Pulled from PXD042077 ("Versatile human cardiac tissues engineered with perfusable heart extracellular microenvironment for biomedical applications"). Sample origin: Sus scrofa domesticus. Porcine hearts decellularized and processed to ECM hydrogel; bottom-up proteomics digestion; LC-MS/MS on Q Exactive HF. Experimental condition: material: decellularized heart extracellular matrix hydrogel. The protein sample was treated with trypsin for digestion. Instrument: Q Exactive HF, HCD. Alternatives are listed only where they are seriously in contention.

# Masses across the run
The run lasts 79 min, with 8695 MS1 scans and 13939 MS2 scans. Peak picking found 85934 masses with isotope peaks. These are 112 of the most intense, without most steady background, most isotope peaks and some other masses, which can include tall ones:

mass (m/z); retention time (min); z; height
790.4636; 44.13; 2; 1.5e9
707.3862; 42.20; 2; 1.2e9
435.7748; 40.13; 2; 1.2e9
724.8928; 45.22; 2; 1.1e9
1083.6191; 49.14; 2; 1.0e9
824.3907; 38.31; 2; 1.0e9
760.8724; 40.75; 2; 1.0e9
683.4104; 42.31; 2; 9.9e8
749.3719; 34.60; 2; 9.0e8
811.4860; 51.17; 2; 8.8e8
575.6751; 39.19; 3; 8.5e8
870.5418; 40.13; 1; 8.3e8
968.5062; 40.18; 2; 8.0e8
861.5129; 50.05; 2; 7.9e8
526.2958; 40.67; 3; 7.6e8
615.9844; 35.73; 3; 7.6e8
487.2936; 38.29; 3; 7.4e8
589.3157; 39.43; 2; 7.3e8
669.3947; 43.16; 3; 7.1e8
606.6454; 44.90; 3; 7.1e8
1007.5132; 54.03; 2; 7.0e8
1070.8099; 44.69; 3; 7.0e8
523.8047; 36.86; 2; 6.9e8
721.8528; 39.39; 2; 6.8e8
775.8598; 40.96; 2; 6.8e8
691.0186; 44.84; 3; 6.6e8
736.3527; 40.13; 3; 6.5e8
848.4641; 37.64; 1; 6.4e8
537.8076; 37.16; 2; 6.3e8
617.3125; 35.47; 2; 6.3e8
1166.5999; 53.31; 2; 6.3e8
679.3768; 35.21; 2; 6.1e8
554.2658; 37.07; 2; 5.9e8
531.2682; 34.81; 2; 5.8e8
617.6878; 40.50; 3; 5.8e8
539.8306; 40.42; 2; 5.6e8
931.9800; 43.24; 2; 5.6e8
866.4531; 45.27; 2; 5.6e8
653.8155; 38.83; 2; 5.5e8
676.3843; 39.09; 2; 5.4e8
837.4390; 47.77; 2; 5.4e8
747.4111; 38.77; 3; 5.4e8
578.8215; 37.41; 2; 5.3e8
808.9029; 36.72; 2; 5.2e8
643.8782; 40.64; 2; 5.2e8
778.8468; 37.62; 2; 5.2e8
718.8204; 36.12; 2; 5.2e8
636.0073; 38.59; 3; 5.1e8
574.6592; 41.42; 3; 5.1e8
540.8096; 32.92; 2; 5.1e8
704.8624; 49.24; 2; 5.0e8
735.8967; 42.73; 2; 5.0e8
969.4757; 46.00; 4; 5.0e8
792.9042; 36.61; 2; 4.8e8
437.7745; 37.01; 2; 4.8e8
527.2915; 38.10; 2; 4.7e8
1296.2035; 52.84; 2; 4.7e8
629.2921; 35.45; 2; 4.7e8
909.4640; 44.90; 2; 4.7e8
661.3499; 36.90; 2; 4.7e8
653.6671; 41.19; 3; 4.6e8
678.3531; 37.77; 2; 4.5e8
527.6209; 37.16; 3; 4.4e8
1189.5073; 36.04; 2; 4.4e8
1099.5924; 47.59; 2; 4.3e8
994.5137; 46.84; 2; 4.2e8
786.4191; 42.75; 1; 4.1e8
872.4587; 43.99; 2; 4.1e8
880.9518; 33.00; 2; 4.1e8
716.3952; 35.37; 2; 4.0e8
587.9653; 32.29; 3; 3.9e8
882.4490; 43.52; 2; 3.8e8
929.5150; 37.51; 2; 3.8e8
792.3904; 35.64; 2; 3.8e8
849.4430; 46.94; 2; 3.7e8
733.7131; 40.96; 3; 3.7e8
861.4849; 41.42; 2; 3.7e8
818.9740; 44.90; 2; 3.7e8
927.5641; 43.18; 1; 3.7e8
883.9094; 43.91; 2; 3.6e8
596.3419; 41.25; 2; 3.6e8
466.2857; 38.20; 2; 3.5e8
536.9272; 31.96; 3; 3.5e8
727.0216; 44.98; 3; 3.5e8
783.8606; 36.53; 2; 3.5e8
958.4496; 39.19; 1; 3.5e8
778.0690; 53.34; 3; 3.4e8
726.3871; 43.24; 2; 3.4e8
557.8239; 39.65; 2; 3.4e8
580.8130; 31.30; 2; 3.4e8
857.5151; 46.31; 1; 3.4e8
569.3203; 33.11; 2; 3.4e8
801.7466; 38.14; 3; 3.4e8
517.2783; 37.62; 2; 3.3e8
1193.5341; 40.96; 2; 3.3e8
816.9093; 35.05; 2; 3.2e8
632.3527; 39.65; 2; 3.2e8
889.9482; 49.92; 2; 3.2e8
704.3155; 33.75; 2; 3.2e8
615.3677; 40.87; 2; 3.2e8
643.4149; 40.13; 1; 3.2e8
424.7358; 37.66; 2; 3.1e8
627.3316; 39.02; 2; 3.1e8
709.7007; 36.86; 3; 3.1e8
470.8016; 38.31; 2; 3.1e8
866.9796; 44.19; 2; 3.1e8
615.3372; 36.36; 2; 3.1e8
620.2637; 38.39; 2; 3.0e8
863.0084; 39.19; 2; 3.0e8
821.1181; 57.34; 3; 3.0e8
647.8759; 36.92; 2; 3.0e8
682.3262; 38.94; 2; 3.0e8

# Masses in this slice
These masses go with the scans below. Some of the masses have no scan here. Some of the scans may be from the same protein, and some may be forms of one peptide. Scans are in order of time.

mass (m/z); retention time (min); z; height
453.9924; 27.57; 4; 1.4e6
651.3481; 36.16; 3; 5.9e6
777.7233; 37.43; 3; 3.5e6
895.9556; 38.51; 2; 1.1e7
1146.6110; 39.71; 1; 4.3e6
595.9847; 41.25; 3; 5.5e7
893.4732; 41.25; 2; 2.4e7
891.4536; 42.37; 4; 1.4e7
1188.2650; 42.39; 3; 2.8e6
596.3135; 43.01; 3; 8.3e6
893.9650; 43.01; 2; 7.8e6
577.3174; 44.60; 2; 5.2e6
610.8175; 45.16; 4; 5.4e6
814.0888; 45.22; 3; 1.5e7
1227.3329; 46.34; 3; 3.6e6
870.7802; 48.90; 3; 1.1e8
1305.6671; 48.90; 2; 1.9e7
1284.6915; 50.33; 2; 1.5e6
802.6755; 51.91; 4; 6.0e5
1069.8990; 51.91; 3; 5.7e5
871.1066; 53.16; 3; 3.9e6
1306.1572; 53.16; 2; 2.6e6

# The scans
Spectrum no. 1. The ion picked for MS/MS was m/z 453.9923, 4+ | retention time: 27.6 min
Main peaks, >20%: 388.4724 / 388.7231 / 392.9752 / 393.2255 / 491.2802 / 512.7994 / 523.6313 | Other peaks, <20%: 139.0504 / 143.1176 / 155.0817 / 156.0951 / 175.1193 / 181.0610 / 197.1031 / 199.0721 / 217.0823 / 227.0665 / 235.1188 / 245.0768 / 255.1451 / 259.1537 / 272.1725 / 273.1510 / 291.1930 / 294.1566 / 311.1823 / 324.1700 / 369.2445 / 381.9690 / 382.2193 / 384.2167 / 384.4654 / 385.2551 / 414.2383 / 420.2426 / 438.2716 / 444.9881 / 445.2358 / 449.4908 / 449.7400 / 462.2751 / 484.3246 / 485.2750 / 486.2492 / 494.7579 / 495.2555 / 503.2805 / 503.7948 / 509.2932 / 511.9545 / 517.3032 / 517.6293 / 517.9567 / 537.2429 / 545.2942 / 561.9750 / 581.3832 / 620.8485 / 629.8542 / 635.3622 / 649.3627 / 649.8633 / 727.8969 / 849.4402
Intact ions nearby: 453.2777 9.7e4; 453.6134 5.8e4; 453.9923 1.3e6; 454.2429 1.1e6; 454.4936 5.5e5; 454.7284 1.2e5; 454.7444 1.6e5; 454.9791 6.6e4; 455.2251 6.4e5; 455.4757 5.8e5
Putative peptide: EDPGRPHTGQ(+0.98)RPVLPR (confidence 98%)
From: EMILIN-2 (EMILIN2, A0A8D0YT50)
Labelled peaks:
y14+++: 523.6313
y14++++: 392.9752
y13+++: 491.2802
y14++++ M+1: 393.2255
y9++: 512.7994
y11++: 629.8542
y5: 581.3832
y8++: 462.2751
b2-H2O: 227.0665
prec-H2O++++: 449.4908
internal PGR: 311.1823
prec-NH3++++: 449.7400
y11+++: 420.2426
a2: 217.0823
y2-NH3: 255.1451
y1: 175.1193
y2: 272.1725
y3: 385.2551
internal PG: 155.0817
y6++: 369.2445
b2: 245.0768
y13-NH3++: 727.8969
internal PH: 235.1188
y5++: 291.1930
y4: 484.3246
internal PGRPH: 545.2942
y11-H2O++: 620.8485
y15+++: 561.9750
y9-H2O++: 503.7948
b5-H2O: 537.2429

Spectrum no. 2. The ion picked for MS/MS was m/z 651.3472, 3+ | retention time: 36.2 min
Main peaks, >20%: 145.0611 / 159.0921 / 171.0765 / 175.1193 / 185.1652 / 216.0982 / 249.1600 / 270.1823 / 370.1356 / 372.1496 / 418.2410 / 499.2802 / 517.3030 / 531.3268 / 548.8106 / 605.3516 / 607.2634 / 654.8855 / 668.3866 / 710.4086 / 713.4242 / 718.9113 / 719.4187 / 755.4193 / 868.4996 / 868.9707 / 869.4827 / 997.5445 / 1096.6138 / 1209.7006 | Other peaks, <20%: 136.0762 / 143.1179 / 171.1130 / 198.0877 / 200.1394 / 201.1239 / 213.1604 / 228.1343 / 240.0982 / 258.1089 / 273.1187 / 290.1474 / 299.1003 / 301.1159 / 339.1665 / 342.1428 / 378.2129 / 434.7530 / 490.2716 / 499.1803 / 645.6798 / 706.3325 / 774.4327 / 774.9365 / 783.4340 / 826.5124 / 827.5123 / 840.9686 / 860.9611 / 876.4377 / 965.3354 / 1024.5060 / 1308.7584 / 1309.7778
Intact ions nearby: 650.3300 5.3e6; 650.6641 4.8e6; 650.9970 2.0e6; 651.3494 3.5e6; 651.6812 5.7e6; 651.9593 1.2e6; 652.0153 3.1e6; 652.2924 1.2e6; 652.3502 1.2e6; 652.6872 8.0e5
Putative peptide: SGAGNEQVLVELSHLKDR (confidence 99%)
From: EMILIN-2 (EMILIN2, A0A8D0YT50)
Labelled peaks:
y8: 997.5445
y10++: 605.3516
y6: 755.4193
y10: 1209.7006
b2: 145.0611
y9: 1096.6138
y11++: 654.8855
y1: 175.1193
y7: 868.4996
y9++: 548.8106
y5: 668.3866
b5-NH3: 370.1356
y12-NH3++: 710.4086
y15++: 868.9707
y4: 531.3268
b3: 216.0982
y12++ M+1: 719.4187
y3: 418.2410
y12++: 718.9113
y8++: 499.2802
internal VL-CO: 185.1652
internal NEQ: 372.1496
internal EQ: 258.1089
internal VL: 213.1604
y11: 1308.7584
internal QV-CO: 200.1394
y13++: 783.4340
internal QV: 228.1343
b6-NH3: 499.1803
y7++: 434.7530
internal EQ-H2O: 240.0982
y13-H2O++ M+1: 774.9365
b4: 273.1187
y2: 290.1474
y6++: 378.2129
internal GNE: 301.1159
b3-H2O: 198.0877
y13-H2O++: 774.4327
internal LS: 201.1239
y8-H2O++: 490.2716

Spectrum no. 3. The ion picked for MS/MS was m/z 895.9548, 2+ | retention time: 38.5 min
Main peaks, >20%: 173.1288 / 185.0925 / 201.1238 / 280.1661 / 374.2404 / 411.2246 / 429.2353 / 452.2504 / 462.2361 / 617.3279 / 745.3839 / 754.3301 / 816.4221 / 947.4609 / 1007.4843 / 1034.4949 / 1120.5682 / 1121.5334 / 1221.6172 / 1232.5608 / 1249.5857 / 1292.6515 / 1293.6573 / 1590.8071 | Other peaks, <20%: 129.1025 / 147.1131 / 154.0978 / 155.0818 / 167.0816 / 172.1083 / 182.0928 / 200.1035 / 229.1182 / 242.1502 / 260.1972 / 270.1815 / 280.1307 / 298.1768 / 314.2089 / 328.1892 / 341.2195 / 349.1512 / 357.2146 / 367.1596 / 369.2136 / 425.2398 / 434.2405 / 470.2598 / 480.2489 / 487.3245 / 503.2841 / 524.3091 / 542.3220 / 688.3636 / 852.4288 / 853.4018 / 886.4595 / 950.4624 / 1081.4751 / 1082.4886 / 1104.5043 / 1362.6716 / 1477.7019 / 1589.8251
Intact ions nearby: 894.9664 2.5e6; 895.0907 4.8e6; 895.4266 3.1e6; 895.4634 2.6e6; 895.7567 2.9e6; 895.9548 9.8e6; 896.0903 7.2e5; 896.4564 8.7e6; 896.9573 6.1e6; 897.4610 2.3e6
Putative peptide: TVLDLQSSMAGANENLK (confidence 99%)
From: EMILIN-2 (EMILIN2, A0A8D0YT50)
Labelled peaks:
b2: 201.1238
y11: 1121.5334
a2: 173.1288
y7: 745.3839
b4: 429.2353
y8: 816.4221
y10: 1034.4949
y3: 374.2404
y12-NH3: 1232.5608
y9: 947.4609
y12: 1249.5857
b4-H2O: 411.2246
y5: 617.3279
internal LD: 229.1182
y14: 1477.7019
y1: 147.1131
y2: 260.1972
internal LDLQ: 470.2598
internal LQ: 242.1502
y13: 1362.6716
internal AGA: 200.1035
y6: 688.3636
b3: 314.2089
y3-NH3: 357.2146
b5-H2O: 524.3091
y4: 503.2841
b5: 542.3220
y1-H2O: 129.1025
internal VLD: 328.1892
y11-NH3: 1104.5043

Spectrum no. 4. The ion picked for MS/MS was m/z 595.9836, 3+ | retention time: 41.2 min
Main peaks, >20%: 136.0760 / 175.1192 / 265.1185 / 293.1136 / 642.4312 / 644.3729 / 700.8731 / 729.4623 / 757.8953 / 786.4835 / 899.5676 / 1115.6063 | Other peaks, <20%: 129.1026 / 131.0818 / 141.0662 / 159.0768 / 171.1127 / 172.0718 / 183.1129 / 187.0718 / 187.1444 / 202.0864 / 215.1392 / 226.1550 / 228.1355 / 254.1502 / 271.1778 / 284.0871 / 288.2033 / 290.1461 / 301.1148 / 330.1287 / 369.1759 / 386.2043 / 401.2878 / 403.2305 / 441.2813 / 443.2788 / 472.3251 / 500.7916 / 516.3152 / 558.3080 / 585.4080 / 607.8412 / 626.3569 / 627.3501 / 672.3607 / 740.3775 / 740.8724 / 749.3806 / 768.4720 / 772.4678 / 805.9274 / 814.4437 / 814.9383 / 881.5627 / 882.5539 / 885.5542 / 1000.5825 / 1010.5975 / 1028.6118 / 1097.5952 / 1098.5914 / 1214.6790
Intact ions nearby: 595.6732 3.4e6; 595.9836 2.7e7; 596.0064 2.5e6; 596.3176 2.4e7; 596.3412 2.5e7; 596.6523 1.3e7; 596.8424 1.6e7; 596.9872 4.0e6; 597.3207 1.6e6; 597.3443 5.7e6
Putative peptide: GTINGEVDDLKQLLDR (confidence 99%)
From: EMILIN-2 (EMILIN2, A0A8D0YT50)
Labelled peaks:
y1: 175.1192
y5: 644.3729
y13++: 757.8953
y9: 1115.6063
y12++: 700.8731
y6: 772.4678
y4: 516.3152
y10++: 607.8412
y13-NH3++: 749.3806
internal NGE: 301.1148
y7: 885.5542
b3-H2O: 254.1502
y9++: 558.3080
y8: 1000.5825
y10: 1214.6790
y3: 403.2305
b2: 159.0768
a2: 131.0818
y2: 290.1461
y5-NH3: 627.3501
internal VDD: 330.1287
y11++: 672.3607
y7++: 443.2788
y14++ M+1: 814.9383
y8++: 500.7916
b4-NH3: 369.1759
b4: 386.2043
y9-H2O M+1: 1098.5914
y9-H2O: 1097.5952
b2-H2O: 141.0662
y5-H2O: 626.3569
y14++: 814.4437
y14-NH3++: 805.9274
Probable second peptide in the scan: YELGSGLAILR (2+), giving y2 288.2033, b2 293.1136, y3 401.2878, y4 472.3251, y5 585.4080, y6 642.4312, y7 729.4623, y8 786.4835, y9 899.5676, y10 1028.6118

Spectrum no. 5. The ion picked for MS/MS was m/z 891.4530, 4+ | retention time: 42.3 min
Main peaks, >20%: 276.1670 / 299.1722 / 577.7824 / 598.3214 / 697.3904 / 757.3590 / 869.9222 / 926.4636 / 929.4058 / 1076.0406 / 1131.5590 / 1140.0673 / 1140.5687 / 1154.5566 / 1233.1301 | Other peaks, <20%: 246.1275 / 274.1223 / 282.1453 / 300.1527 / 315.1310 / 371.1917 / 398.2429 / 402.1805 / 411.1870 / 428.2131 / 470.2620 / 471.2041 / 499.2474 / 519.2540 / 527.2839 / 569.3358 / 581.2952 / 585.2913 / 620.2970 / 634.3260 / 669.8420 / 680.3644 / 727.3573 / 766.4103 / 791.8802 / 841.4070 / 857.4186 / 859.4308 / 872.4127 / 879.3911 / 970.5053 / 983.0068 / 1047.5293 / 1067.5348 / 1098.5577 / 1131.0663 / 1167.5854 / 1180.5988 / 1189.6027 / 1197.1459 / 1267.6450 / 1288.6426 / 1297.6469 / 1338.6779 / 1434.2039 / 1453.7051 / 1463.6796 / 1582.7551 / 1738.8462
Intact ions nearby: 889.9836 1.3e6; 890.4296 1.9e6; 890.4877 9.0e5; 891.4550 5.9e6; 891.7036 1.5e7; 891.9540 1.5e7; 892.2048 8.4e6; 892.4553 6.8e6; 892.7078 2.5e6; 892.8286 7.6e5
Putative peptide: VQAVEAVC(+57.02)LQSVQGELLGVEDALPKGDHTAGDTR (confidence 99%)
From: EMILIN-2 (EMILIN2, A0A8D0YT50)
Labelled peaks:
y11: 1154.5566
y2: 276.1670
y17++: 869.9222
b3: 299.1722
y21++: 1076.0406
y7: 757.3590
y22++ M+1: 1140.5687
b6: 598.3214
y22-NH3++: 1131.5590
y18++: 926.4636
b7: 697.3904
y22++: 1140.0673
y9: 929.4058
y11++: 577.7824
y24++: 1233.1301
y13: 1338.6779
b8: 857.4186
internal C(+57.02)LQ: 402.1805
y17: 1738.8462
y19++: 983.0068
b4: 398.2429
y15: 1582.7551
internal AVEA: 371.1917
y15++: 791.8802
y12: 1267.6450
b6-NH3: 581.2952
internal QGE: 315.1310
b9: 970.5053
y13++: 669.8420
internal QAVE: 428.2131
y23++: 1189.6027
y16++: 841.4070
b5: 527.2839
b11-H2O: 1167.5854
y14++: 727.3573
internal C(+57.02)L-CO: 246.1275
y25-NH3++: 1288.6426
y14: 1453.7051
internal C(+57.02)L: 274.1223
y22-H2O++: 1131.0663
b3-NH3: 282.1453
y6: 620.2970
y20++: 1047.5293
y23-H2O++: 1180.5988
y12++: 634.3260
y21-NH3++: 1067.5348
y5: 519.2540
b10: 1098.5577
b7-NH3: 680.3644

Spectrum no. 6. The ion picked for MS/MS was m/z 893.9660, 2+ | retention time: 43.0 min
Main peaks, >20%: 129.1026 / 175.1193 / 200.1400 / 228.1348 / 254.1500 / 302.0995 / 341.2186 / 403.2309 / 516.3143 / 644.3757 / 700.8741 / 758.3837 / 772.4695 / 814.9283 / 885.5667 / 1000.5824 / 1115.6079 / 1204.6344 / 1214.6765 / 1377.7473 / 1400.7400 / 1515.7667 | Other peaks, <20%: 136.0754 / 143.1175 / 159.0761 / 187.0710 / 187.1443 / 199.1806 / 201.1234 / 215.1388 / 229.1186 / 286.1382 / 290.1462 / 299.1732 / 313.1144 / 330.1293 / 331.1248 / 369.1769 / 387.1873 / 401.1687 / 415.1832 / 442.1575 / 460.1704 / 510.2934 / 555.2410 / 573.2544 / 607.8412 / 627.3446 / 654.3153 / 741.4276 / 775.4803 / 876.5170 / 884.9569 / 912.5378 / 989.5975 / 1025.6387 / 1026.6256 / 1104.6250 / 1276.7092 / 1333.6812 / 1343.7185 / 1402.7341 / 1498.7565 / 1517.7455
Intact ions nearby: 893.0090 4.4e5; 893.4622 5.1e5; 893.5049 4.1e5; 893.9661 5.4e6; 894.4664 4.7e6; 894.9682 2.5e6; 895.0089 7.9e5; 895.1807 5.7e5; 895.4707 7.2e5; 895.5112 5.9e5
Against scan 4, this peptide measures about 0.99 Da heavier. Shared peaks include that scan's y4, y5, y6, y8, y9, y10, y10++ and y12++. Moved by the same mass, divided by the ion's charge: that scan's b4 to 387.1873, y13++ to 758.3837, y14++ to 814.9283.
Putative peptide: GTIN(+0.98)GEVDDLKQLLDR (confidence 99%)
From: EMILIN-2 (EMILIN2, A0A8D0YT50)
Labelled peaks:
y9: 1115.6079
y10: 1214.6765
y1: 175.1193
y13: 1515.7667
y8: 1000.5824
y5: 644.3757
y12: 1400.7400
y12++: 700.8741
y6: 772.4695
y13++: 758.3837
y4: 516.3143
b3-H2O: 254.1500
y3: 403.2309
y14++: 814.9283
internal N(+0.98)GE: 302.0995
y2: 290.1462
b6-H2O: 555.2410
internal IN(+0.98): 229.1186
y11: 1343.7185
b2: 159.0761
y10++: 607.8412
prec-H2O++: 884.9569
b4-H2O: 369.1769
internal IN(+0.98)G: 286.1382
b4: 387.1873
internal IN(+0.98)-CO: 201.1234
internal N(+0.98)GEV: 401.1687
internal TI-CO: 187.1443
b6: 573.2544
b7-H2O: 654.3153
internal VDD: 330.1293
internal TI: 215.1388
internal GE: 187.0710
y5-NH3: 627.3446
internal IN(+0.98)GE: 415.1832

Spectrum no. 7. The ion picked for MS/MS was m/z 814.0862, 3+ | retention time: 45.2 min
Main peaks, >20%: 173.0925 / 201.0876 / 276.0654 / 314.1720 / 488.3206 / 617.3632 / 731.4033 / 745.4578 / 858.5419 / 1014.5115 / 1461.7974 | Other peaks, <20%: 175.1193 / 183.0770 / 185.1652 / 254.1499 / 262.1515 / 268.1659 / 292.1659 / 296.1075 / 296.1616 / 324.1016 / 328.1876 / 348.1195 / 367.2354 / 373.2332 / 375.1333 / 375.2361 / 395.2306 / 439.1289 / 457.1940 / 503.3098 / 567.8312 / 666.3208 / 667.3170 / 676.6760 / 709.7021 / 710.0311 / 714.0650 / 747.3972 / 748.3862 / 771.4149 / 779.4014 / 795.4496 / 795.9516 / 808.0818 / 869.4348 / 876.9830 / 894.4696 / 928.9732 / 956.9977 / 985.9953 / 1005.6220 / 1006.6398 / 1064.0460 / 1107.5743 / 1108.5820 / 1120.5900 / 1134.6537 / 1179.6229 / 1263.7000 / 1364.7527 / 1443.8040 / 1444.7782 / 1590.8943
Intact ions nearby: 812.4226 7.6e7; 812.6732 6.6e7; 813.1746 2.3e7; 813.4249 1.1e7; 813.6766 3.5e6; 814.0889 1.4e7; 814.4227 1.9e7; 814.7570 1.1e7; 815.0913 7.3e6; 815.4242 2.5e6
Putative peptide: EALVDC(+57.02)YKPTEEFIKELLSR (confidence 99%)
From: Protein phosphatase 1 regulatory subunit 14 (PPP1R14C, A0A5G2RL03)
Labelled peaks:
y12: 1461.7974
b2: 201.0876
y6: 745.4578
y5: 617.3632
y12++: 731.4033
y16++: 1014.5115
b3: 314.1720
y7: 858.5419
a2: 173.0925
y4: 488.3206
internal DC(+57.02): 276.0654
y13++ M+1: 795.9516
y13++: 795.4496
internal YK: 292.1659
y17++: 1064.0460
y15++: 956.9977
b2-H2O: 183.0770
y1: 175.1193
internal VDC(+57.02): 375.1333
b3-H2O: 296.1616
prec-H2O+++: 808.0818
internal C(+57.02)Y-CO: 296.1075
y9: 1134.6537
y17+++ M+1: 710.0311
y3: 375.2361
y11: 1364.7527
internal C(+57.02)Y: 324.1016
b4-H2O: 395.2306
y14++: 876.9830
y6++: 373.2332
y18++: 1120.5900
internal PTEE: 457.1940
y18+++: 747.3972
internal LVD: 328.1876
y12-NH3: 1444.7782
internal DC(+57.02)Y: 439.1289
y17+++: 709.7021
y2: 262.1515
y10: 1263.7000
y8++: 503.3098
y9++: 567.8312

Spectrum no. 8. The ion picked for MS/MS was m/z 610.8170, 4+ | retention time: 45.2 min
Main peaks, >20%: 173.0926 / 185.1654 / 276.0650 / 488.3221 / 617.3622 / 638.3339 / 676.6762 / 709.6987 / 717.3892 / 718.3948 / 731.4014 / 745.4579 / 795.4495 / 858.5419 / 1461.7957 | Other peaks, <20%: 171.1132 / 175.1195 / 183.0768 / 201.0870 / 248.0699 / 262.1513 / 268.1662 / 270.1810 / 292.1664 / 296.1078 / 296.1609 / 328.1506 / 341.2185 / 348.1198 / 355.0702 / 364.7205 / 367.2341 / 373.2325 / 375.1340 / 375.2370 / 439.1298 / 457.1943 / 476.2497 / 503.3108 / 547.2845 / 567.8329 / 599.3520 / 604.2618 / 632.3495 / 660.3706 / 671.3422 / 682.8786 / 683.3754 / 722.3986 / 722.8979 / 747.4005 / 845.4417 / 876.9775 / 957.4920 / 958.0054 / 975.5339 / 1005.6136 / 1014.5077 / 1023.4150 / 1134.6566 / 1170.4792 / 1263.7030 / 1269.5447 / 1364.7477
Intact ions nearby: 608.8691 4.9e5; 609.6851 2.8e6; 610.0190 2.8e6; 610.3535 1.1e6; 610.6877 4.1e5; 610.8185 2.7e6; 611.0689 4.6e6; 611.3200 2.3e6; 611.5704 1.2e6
Same neutral mass as scan 7, in a different charge state and at about the same time. Shared peaks include that scan's y11, y12, y12++, y13++, y14++, y16++, y17+++ and y18+++.
Putative peptide: EALVDC(+57.02)YKPTEEFIKELLSR (confidence 99%)
From: Protein phosphatase 1 regulatory subunit 14 (PPP1R14C, A0A5G2RL03)
Labelled peaks:
y12++: 731.4014
y6: 745.4579
y5: 617.3622
y16+++: 676.6762
y7: 858.5419
y4: 488.3221
y17+++: 709.6987
internal DC(+57.02): 276.0650
y12: 1461.7957
y13++: 795.4495
y15+++: 638.3339
a2: 173.0926
internal YK: 292.1664
b3-H2O: 296.1609
y6++: 373.2325
y8: 1005.6136
y1: 175.1195
b2: 201.0870
internal VDC(+57.02): 375.1340
y8++: 503.3108
y3: 375.2370
internal PTEE: 457.1943
b2-H2O: 183.0768
internal PTEEF: 604.2618
y14++: 876.9775
y11++ M+1: 683.3754
y9: 1134.6566
y2: 262.1513
y11: 1364.7477
y11++: 682.8786
y10: 1263.7030
y16++: 1014.5077
internal DC(+57.02)Y: 439.1298
y9++: 567.8329
y10++: 632.3495
y5-H2O: 599.3520
y6-NH3++: 364.7205
y12-NH3++: 722.8979
internal DC(+57.02)-CO: 248.0699
y12-H2O++: 722.3986
internal PTE: 328.1506
y18+++: 747.4005

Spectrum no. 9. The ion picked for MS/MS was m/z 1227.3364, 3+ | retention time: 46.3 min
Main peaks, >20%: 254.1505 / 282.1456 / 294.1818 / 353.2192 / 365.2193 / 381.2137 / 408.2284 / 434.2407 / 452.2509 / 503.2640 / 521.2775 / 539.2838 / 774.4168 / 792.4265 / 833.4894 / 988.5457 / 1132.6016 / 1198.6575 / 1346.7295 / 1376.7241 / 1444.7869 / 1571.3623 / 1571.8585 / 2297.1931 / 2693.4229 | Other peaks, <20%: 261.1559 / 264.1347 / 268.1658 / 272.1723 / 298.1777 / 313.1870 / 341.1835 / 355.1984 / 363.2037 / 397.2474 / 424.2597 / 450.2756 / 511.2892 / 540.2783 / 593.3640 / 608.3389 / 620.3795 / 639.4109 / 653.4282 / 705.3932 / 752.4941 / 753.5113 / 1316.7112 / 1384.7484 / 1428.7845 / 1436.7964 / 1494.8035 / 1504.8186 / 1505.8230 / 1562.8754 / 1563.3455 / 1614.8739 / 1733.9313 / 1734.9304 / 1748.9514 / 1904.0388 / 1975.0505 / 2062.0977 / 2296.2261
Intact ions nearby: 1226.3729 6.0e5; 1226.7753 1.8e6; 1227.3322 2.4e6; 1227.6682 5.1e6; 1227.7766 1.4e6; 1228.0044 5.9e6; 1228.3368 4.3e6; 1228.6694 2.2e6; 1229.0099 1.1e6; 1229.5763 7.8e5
Putative peptide: SPPVASPGVPVPSLVSFSAGLTQKPFPSDGGVVLFNK (confidence 99%)
From: EMILIN-2 (EMILIN2, A0A8D0YT50)
Labelled peaks:
y31++ M+1: 1571.8585
y13: 1376.7241
b5: 452.2509
b9: 792.4265
y28++: 1444.7869
b6: 539.2838
y8: 833.4894
y11: 1132.6016
b4: 381.2137
y26++: 1346.7295
y31++: 1571.3623
b3: 282.1456
b9-H2O: 774.4168
b6-H2O: 521.2775
internal PPVA: 365.2193
b5-H2O: 434.2407
b11: 988.5457
a4: 353.2192
a3: 254.1505
internal PPV: 294.1818
y3: 408.2284
y5: 620.3795
internal PGVPV: 450.2756
y16 M+1: 1734.9304
y14 M+1: 1505.8230
y14: 1504.8186
internal PVAS: 355.1984
y2: 261.1559
internal VPSL: 397.2474
y18: 1904.0388
b3-H2O: 264.1347
internal SPGV: 341.1835
internal PVA: 268.1658
y32++: 1614.8739
internal GGVV: 313.1870
internal PSL: 298.1777
y16: 1733.9313
y22: 2296.2261
b4-H2O: 363.2037
a6: 511.2892
y20: 2062.0977
internal PVPSLV: 593.3640
y19: 1975.0505
a5: 424.2597

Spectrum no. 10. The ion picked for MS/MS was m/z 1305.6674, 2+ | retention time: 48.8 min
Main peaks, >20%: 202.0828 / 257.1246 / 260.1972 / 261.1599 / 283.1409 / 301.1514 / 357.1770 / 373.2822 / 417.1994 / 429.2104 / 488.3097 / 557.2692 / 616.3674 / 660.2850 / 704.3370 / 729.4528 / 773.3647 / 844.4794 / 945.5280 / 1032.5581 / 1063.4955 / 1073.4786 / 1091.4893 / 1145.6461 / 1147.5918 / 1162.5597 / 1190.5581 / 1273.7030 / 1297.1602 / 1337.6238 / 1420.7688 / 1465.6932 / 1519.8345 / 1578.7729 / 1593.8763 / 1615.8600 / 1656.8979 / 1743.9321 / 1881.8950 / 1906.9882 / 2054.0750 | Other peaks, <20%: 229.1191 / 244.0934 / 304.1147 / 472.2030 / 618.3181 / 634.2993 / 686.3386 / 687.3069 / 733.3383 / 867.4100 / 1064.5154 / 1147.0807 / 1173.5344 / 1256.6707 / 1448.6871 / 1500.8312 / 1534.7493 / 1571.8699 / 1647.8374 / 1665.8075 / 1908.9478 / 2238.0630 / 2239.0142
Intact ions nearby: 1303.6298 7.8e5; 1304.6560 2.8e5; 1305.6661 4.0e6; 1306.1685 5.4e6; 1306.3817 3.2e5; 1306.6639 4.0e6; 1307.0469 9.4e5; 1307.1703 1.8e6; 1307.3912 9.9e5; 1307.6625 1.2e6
Putative peptide: NSVQQFYSHVFQISTDLQDLIK (confidence 99%)
From: EMILIN-2 (EMILIN2, A0A8D0YT50)
Labelled peaks:
y12: 1420.7688
y9: 1032.5581
b10: 1190.5581
b13: 1578.7729
y6: 729.4528
b12: 1465.6932
y15: 1743.9321
y10: 1145.6461
b9: 1091.4893
b3: 301.1514
internal DLQ: 357.1770
b11: 1337.6238
y14: 1656.8979
y3: 373.2822
y4: 488.3097
y13: 1519.8345
prec-NH3++: 1297.1602
b9-H2O: 1073.4786
y16: 1906.9882
b6: 704.3370
b3-H2O: 283.1409
y2: 260.1972
b4: 429.2104
y11: 1273.7030
y19-NH3++ M+1: 1147.5918
y5: 616.3674
y8: 945.5280
b5: 557.2692
y7: 844.4794
b16: 1881.8950
a9: 1063.4955
internal QQ: 257.1246
b2: 202.0828
internal ISTD: 417.1994
a10: 1162.5597
y17: 2054.0750
y11-NH3: 1256.6707
b6-NH3: 687.3069
b10-NH3: 1173.5344
internal QD: 244.0934
internal STD: 304.1147
b19: 2238.0630
internal DLQD: 472.2030
b7: 867.4100
y19-NH3++: 1147.0807
internal DL: 229.1191
b14: 1665.8075

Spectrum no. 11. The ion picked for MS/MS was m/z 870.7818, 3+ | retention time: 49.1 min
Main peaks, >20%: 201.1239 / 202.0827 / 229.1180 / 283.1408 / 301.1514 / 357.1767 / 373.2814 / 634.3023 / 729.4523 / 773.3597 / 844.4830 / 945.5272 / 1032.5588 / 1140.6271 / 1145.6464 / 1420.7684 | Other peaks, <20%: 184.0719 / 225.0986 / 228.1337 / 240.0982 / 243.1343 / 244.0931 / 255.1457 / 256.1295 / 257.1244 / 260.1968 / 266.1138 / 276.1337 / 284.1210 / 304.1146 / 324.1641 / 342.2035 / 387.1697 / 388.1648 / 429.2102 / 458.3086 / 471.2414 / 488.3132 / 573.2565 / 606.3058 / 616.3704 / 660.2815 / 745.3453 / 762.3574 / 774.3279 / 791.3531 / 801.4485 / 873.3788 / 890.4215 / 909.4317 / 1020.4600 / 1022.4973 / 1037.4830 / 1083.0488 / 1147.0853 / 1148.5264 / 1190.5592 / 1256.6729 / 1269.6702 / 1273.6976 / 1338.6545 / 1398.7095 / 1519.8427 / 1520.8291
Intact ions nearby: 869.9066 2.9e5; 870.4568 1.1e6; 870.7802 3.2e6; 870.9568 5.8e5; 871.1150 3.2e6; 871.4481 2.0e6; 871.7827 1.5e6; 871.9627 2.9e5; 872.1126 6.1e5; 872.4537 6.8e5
Same neutral mass as scan 10, at another charge and at about the same time. Shared peaks include scan 10's y6, y7, y8, y9, y10, y11, y12 and y13.
Putative peptide: NSVQQFYSHVFQISTDLQDLIK (confidence 99%)
From: EMILIN-2 (EMILIN2, A0A8D0YT50)
Labelled peaks:
y9: 1032.5588
b3: 301.1514
b2: 202.0827
y12: 1420.7684
b3-H2O: 283.1408
y10: 1145.6464
y8: 945.5272
y6: 729.4523
y7: 844.4830
internal IS: 201.1239
y3: 373.2814
internal DLQ: 357.1767
y11-NH3: 1256.6729
y4: 488.3132
y18-NH3++: 1083.0488
y2: 260.1968
b3-NH3: 284.1210
b2-H2O: 184.0719
y11: 1273.6976
internal YSH: 388.1648
y19-NH3++: 1147.0853
internal QF: 276.1337
y13: 1519.8427
internal QQ: 257.1244
internal VQ: 228.1337
internal QD: 244.0931
internal SH: 225.0986
internal STD: 304.1146
y5: 616.3704
b4: 429.2102
b10: 1190.5592
Probable second peptide in the scan: DILEEPEIDLDVALR (2+), giving b2 229.1180, b3 342.2035, y4 458.3086, y7 801.4485, y10 1140.6271, y11 1269.6702, y12 1398.7095

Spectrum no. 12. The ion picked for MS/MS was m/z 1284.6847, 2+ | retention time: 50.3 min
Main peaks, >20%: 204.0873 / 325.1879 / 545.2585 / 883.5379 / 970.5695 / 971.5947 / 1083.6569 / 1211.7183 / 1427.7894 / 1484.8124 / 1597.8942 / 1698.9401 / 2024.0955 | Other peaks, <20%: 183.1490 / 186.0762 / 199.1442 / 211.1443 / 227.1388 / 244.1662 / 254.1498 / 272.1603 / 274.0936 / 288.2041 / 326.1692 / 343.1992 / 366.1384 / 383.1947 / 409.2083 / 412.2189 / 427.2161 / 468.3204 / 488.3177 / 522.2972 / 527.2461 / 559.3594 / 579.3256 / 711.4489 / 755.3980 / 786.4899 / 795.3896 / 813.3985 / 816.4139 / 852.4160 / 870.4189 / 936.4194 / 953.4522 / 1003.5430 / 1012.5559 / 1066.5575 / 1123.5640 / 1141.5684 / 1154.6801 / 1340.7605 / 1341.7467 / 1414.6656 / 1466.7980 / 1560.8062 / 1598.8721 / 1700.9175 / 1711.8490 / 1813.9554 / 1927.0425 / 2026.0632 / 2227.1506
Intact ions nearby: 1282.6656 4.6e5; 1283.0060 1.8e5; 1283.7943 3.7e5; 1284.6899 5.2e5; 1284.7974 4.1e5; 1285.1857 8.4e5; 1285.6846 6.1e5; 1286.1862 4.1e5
Putative peptide: (+57.02)-LTASDPLDTLGSEGALSPGGLASLLR (confidence 70%)
From: C4a anaphylatoxin (A0A8D1JAI8), if the peptide is right
Labelled peaks:
y9: 883.5379
y16: 1484.8124
y10: 970.5695
y13: 1211.7183
b5: 545.2585
y11: 1083.6569
y17: 1597.8942
b3-H2O: 325.1879
y18: 1698.9401
y15: 1427.7894
y21: 2024.0955
b2-H2O: 254.1498
internal DPL: 326.1692
b2: 272.1603
y14: 1340.7605
y19: 1813.9554
b8: 870.4189
b5-H2O: 527.2461
b9-H2O: 953.4522
internal PLDT: 427.2161
y12: 1154.6801
y4: 488.3177
y21++: 1012.5559
y5: 559.3594
b10-H2O: 1066.5575
b3: 343.1992
b11: 1141.5684
b7: 755.3980
y2: 288.2041
a2: 244.1662
b8-H2O: 852.4160
y8: 786.4899
b11-H2O: 1123.5640
y20: 1927.0425
y21-H2O++: 1003.5430
y16-H2O: 1466.7980
b14: 1414.6656
b4-H2O: 412.2189
internal PL: 211.1443
y7-H2O: 711.4489
internal PL-CO: 183.1490

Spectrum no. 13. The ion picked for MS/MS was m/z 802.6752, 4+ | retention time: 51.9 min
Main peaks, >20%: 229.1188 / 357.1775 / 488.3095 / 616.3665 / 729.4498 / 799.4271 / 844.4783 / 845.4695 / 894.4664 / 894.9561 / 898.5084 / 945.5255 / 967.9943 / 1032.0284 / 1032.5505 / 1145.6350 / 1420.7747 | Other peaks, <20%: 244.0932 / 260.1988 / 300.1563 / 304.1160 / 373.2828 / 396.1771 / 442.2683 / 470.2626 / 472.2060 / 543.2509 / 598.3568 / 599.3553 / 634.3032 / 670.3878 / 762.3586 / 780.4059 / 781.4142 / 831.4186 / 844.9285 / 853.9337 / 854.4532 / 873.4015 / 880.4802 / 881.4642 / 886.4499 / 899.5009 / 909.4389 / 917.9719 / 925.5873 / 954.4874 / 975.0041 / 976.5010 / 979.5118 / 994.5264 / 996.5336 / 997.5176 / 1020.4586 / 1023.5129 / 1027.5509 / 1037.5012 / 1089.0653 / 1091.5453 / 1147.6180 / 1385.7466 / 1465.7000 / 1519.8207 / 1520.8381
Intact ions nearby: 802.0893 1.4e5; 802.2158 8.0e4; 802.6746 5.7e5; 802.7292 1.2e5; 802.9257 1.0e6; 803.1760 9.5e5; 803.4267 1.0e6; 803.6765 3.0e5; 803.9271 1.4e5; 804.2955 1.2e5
Relative to scan 11, the neutral mass is about 597.35 Da heavier. The peaks in common include that scan's y5, y6, y7, y8, y9, y10, y12 and y13. Shifted by that mass: scan 11's b2 to 799.4271 (b8 here), b3 to 898.5084 (b9 here).
Putative peptide: DIAGLKNSVQQFYSHVFQISTDLQDLIK (confidence 99%)
From: EMILIN-2 (EMILIN2, A0A8D0YT50)
Labelled peaks:
y9: 1032.5505
y7: 844.4783
y8: 945.5255
b2: 229.1188
b8: 799.4271
b4: 357.1775
b18++: 1032.0284
y6: 729.4498
y10: 1145.6350
y12: 1420.7747
y5: 616.3665
b17++: 967.9943
b9: 898.5084
b16++: 894.4664
y4: 488.3095
a5: 442.2683
b8-H2O: 781.4142
b15++: 844.9285
y18++: 1091.5453
y3: 373.2828
b5: 470.2626
b18-NH3++: 1023.5129
y17++: 1027.5509
b3: 300.1563
y2: 260.1988
internal STD: 304.1160
b9-H2O: 880.4802
y13: 1519.8207
b9-NH3: 881.4642
internal QD: 244.0932
internal DLQD: 472.2060
b6: 598.3568

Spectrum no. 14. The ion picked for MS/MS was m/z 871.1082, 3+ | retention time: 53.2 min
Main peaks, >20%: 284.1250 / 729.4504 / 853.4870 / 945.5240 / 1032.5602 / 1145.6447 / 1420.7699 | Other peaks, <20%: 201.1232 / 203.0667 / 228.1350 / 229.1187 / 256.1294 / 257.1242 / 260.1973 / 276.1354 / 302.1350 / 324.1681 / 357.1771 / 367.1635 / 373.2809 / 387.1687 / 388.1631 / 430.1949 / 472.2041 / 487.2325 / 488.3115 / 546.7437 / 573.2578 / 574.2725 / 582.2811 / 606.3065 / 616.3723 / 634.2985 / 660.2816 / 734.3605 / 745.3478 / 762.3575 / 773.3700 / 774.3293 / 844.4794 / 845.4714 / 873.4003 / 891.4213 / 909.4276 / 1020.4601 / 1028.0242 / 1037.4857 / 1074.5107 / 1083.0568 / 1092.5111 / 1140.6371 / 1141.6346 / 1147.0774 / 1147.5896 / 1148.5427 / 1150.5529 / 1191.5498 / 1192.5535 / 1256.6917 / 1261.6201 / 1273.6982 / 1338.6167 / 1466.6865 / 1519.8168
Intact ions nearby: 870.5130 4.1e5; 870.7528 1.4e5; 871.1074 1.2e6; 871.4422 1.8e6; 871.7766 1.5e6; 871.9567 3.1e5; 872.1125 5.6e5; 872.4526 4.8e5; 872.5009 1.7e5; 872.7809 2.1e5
Compared with scan 11, this peptide measures about 0.98 Da heavier. Shared peaks include that scan's y5, y6, y7, y8, y9, y10, y11 and y12. Shifted by that mass: scan 11's b2 to 203.0667, b3 to 302.1350, b4 to 430.1949, b10 to 1191.5498.
Putative peptide: N(+0.98)SVQQFYSHVFQISTDLQDLIK (confidence 98%)
From: EMILIN-2 (EMILIN2, A0A8D0YT50)
Labelled peaks:
y9: 1032.5602
b3-H2O: 284.1250
y10: 1145.6447
y12: 1420.7699
y6: 729.4504
y8: 945.5240
y7: 844.4794
internal DLQ: 357.1771
internal VQ: 228.1350
y4: 488.3115
b2: 203.0667
y3: 373.2809
y11: 1273.6982
internal YSH: 388.1631
b11: 1338.6167
y2: 260.1973
y11-NH3: 1256.6917
b4: 430.1949
internal SHV: 324.1681
b10 M+1: 1192.5535
internal QF: 276.1354
b12: 1466.6865
b9++: 546.7437
b3: 302.1350
y18-NH3++: 1083.0568
b10: 1191.5498
internal QQ: 257.1242
y19-NH3++: 1147.0774
y5: 616.3723
internal IS: 201.1232
internal YSHV: 487.2325
internal DLQD: 472.2041
internal DL: 229.1187

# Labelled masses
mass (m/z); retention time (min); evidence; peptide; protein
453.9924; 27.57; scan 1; EDPGRPHTGQ(+0.98)RPVLPR; EMILIN2
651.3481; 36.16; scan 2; SGAGNEQVLVELSHLKDR; EMILIN2
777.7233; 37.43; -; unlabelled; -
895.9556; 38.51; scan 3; TVLDLQSSMAGANENLK; EMILIN2
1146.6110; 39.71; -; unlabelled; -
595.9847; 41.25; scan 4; GTINGEVDDLKQLLDR; EMILIN2
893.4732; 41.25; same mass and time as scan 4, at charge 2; GTINGEVDDLKQLLDR; EMILIN2
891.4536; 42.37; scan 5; VQAVEAVC(+57.02)LQSVQGELLGVEDALPKGDHTAGDTR; EMILIN2
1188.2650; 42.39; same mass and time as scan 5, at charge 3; VQAVEAVC(+57.02)LQSVQGELLGVEDALPKGDHTAGDTR; EMILIN2
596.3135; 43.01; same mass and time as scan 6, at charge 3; GTIN(+0.98)GEVDDLKQLLDR; EMILIN2
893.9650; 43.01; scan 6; GTIN(+0.98)GEVDDLKQLLDR; EMILIN2
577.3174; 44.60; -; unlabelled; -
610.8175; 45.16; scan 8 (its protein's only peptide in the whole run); EALVDC(+57.02)YKPTEEFIKELLSR; PPP1R14C (rests on one peptide)
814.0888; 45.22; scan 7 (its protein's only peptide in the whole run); EALVDC(+57.02)YKPTEEFIKELLSR; PPP1R14C (rests on one peptide)
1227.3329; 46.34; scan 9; SPPVASPGVPVPSLVSFSAGLTQKPFPSDGGVVLFNK; EMILIN2
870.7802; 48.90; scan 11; NSVQQFYSHVFQISTDLQDLIK; EMILIN2
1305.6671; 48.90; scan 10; NSVQQFYSHVFQISTDLQDLIK; EMILIN2
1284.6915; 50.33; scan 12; (+57.02)-LTASDPLDTLGSEGALSPGGLASLLR (uncertain); C4a anaphylatoxin (A0A8D1JAI8), if the peptide is right
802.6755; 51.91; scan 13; DIAGLKNSVQQFYSHVFQISTDLQDLIK; EMILIN2
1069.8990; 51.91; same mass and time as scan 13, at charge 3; DIAGLKNSVQQFYSHVFQISTDLQDLIK; EMILIN2
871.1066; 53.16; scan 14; N(+0.98)SVQQFYSHVFQISTDLQDLIK; EMILIN2
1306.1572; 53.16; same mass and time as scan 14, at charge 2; N(+0.98)SVQQFYSHVFQISTDLQDLIK; EMILIN2

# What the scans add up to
- Scans 1, 2, 3, 4, 5, 6, 9, 10, 11, 13 and 14: 8 peptides of EMILIN-2 (EMILIN2, A0A8D0YT50). These scans cover residues 197-213, 479-494, 529-580, 754-781, 828-843 and 917-953 of its 1078 residues.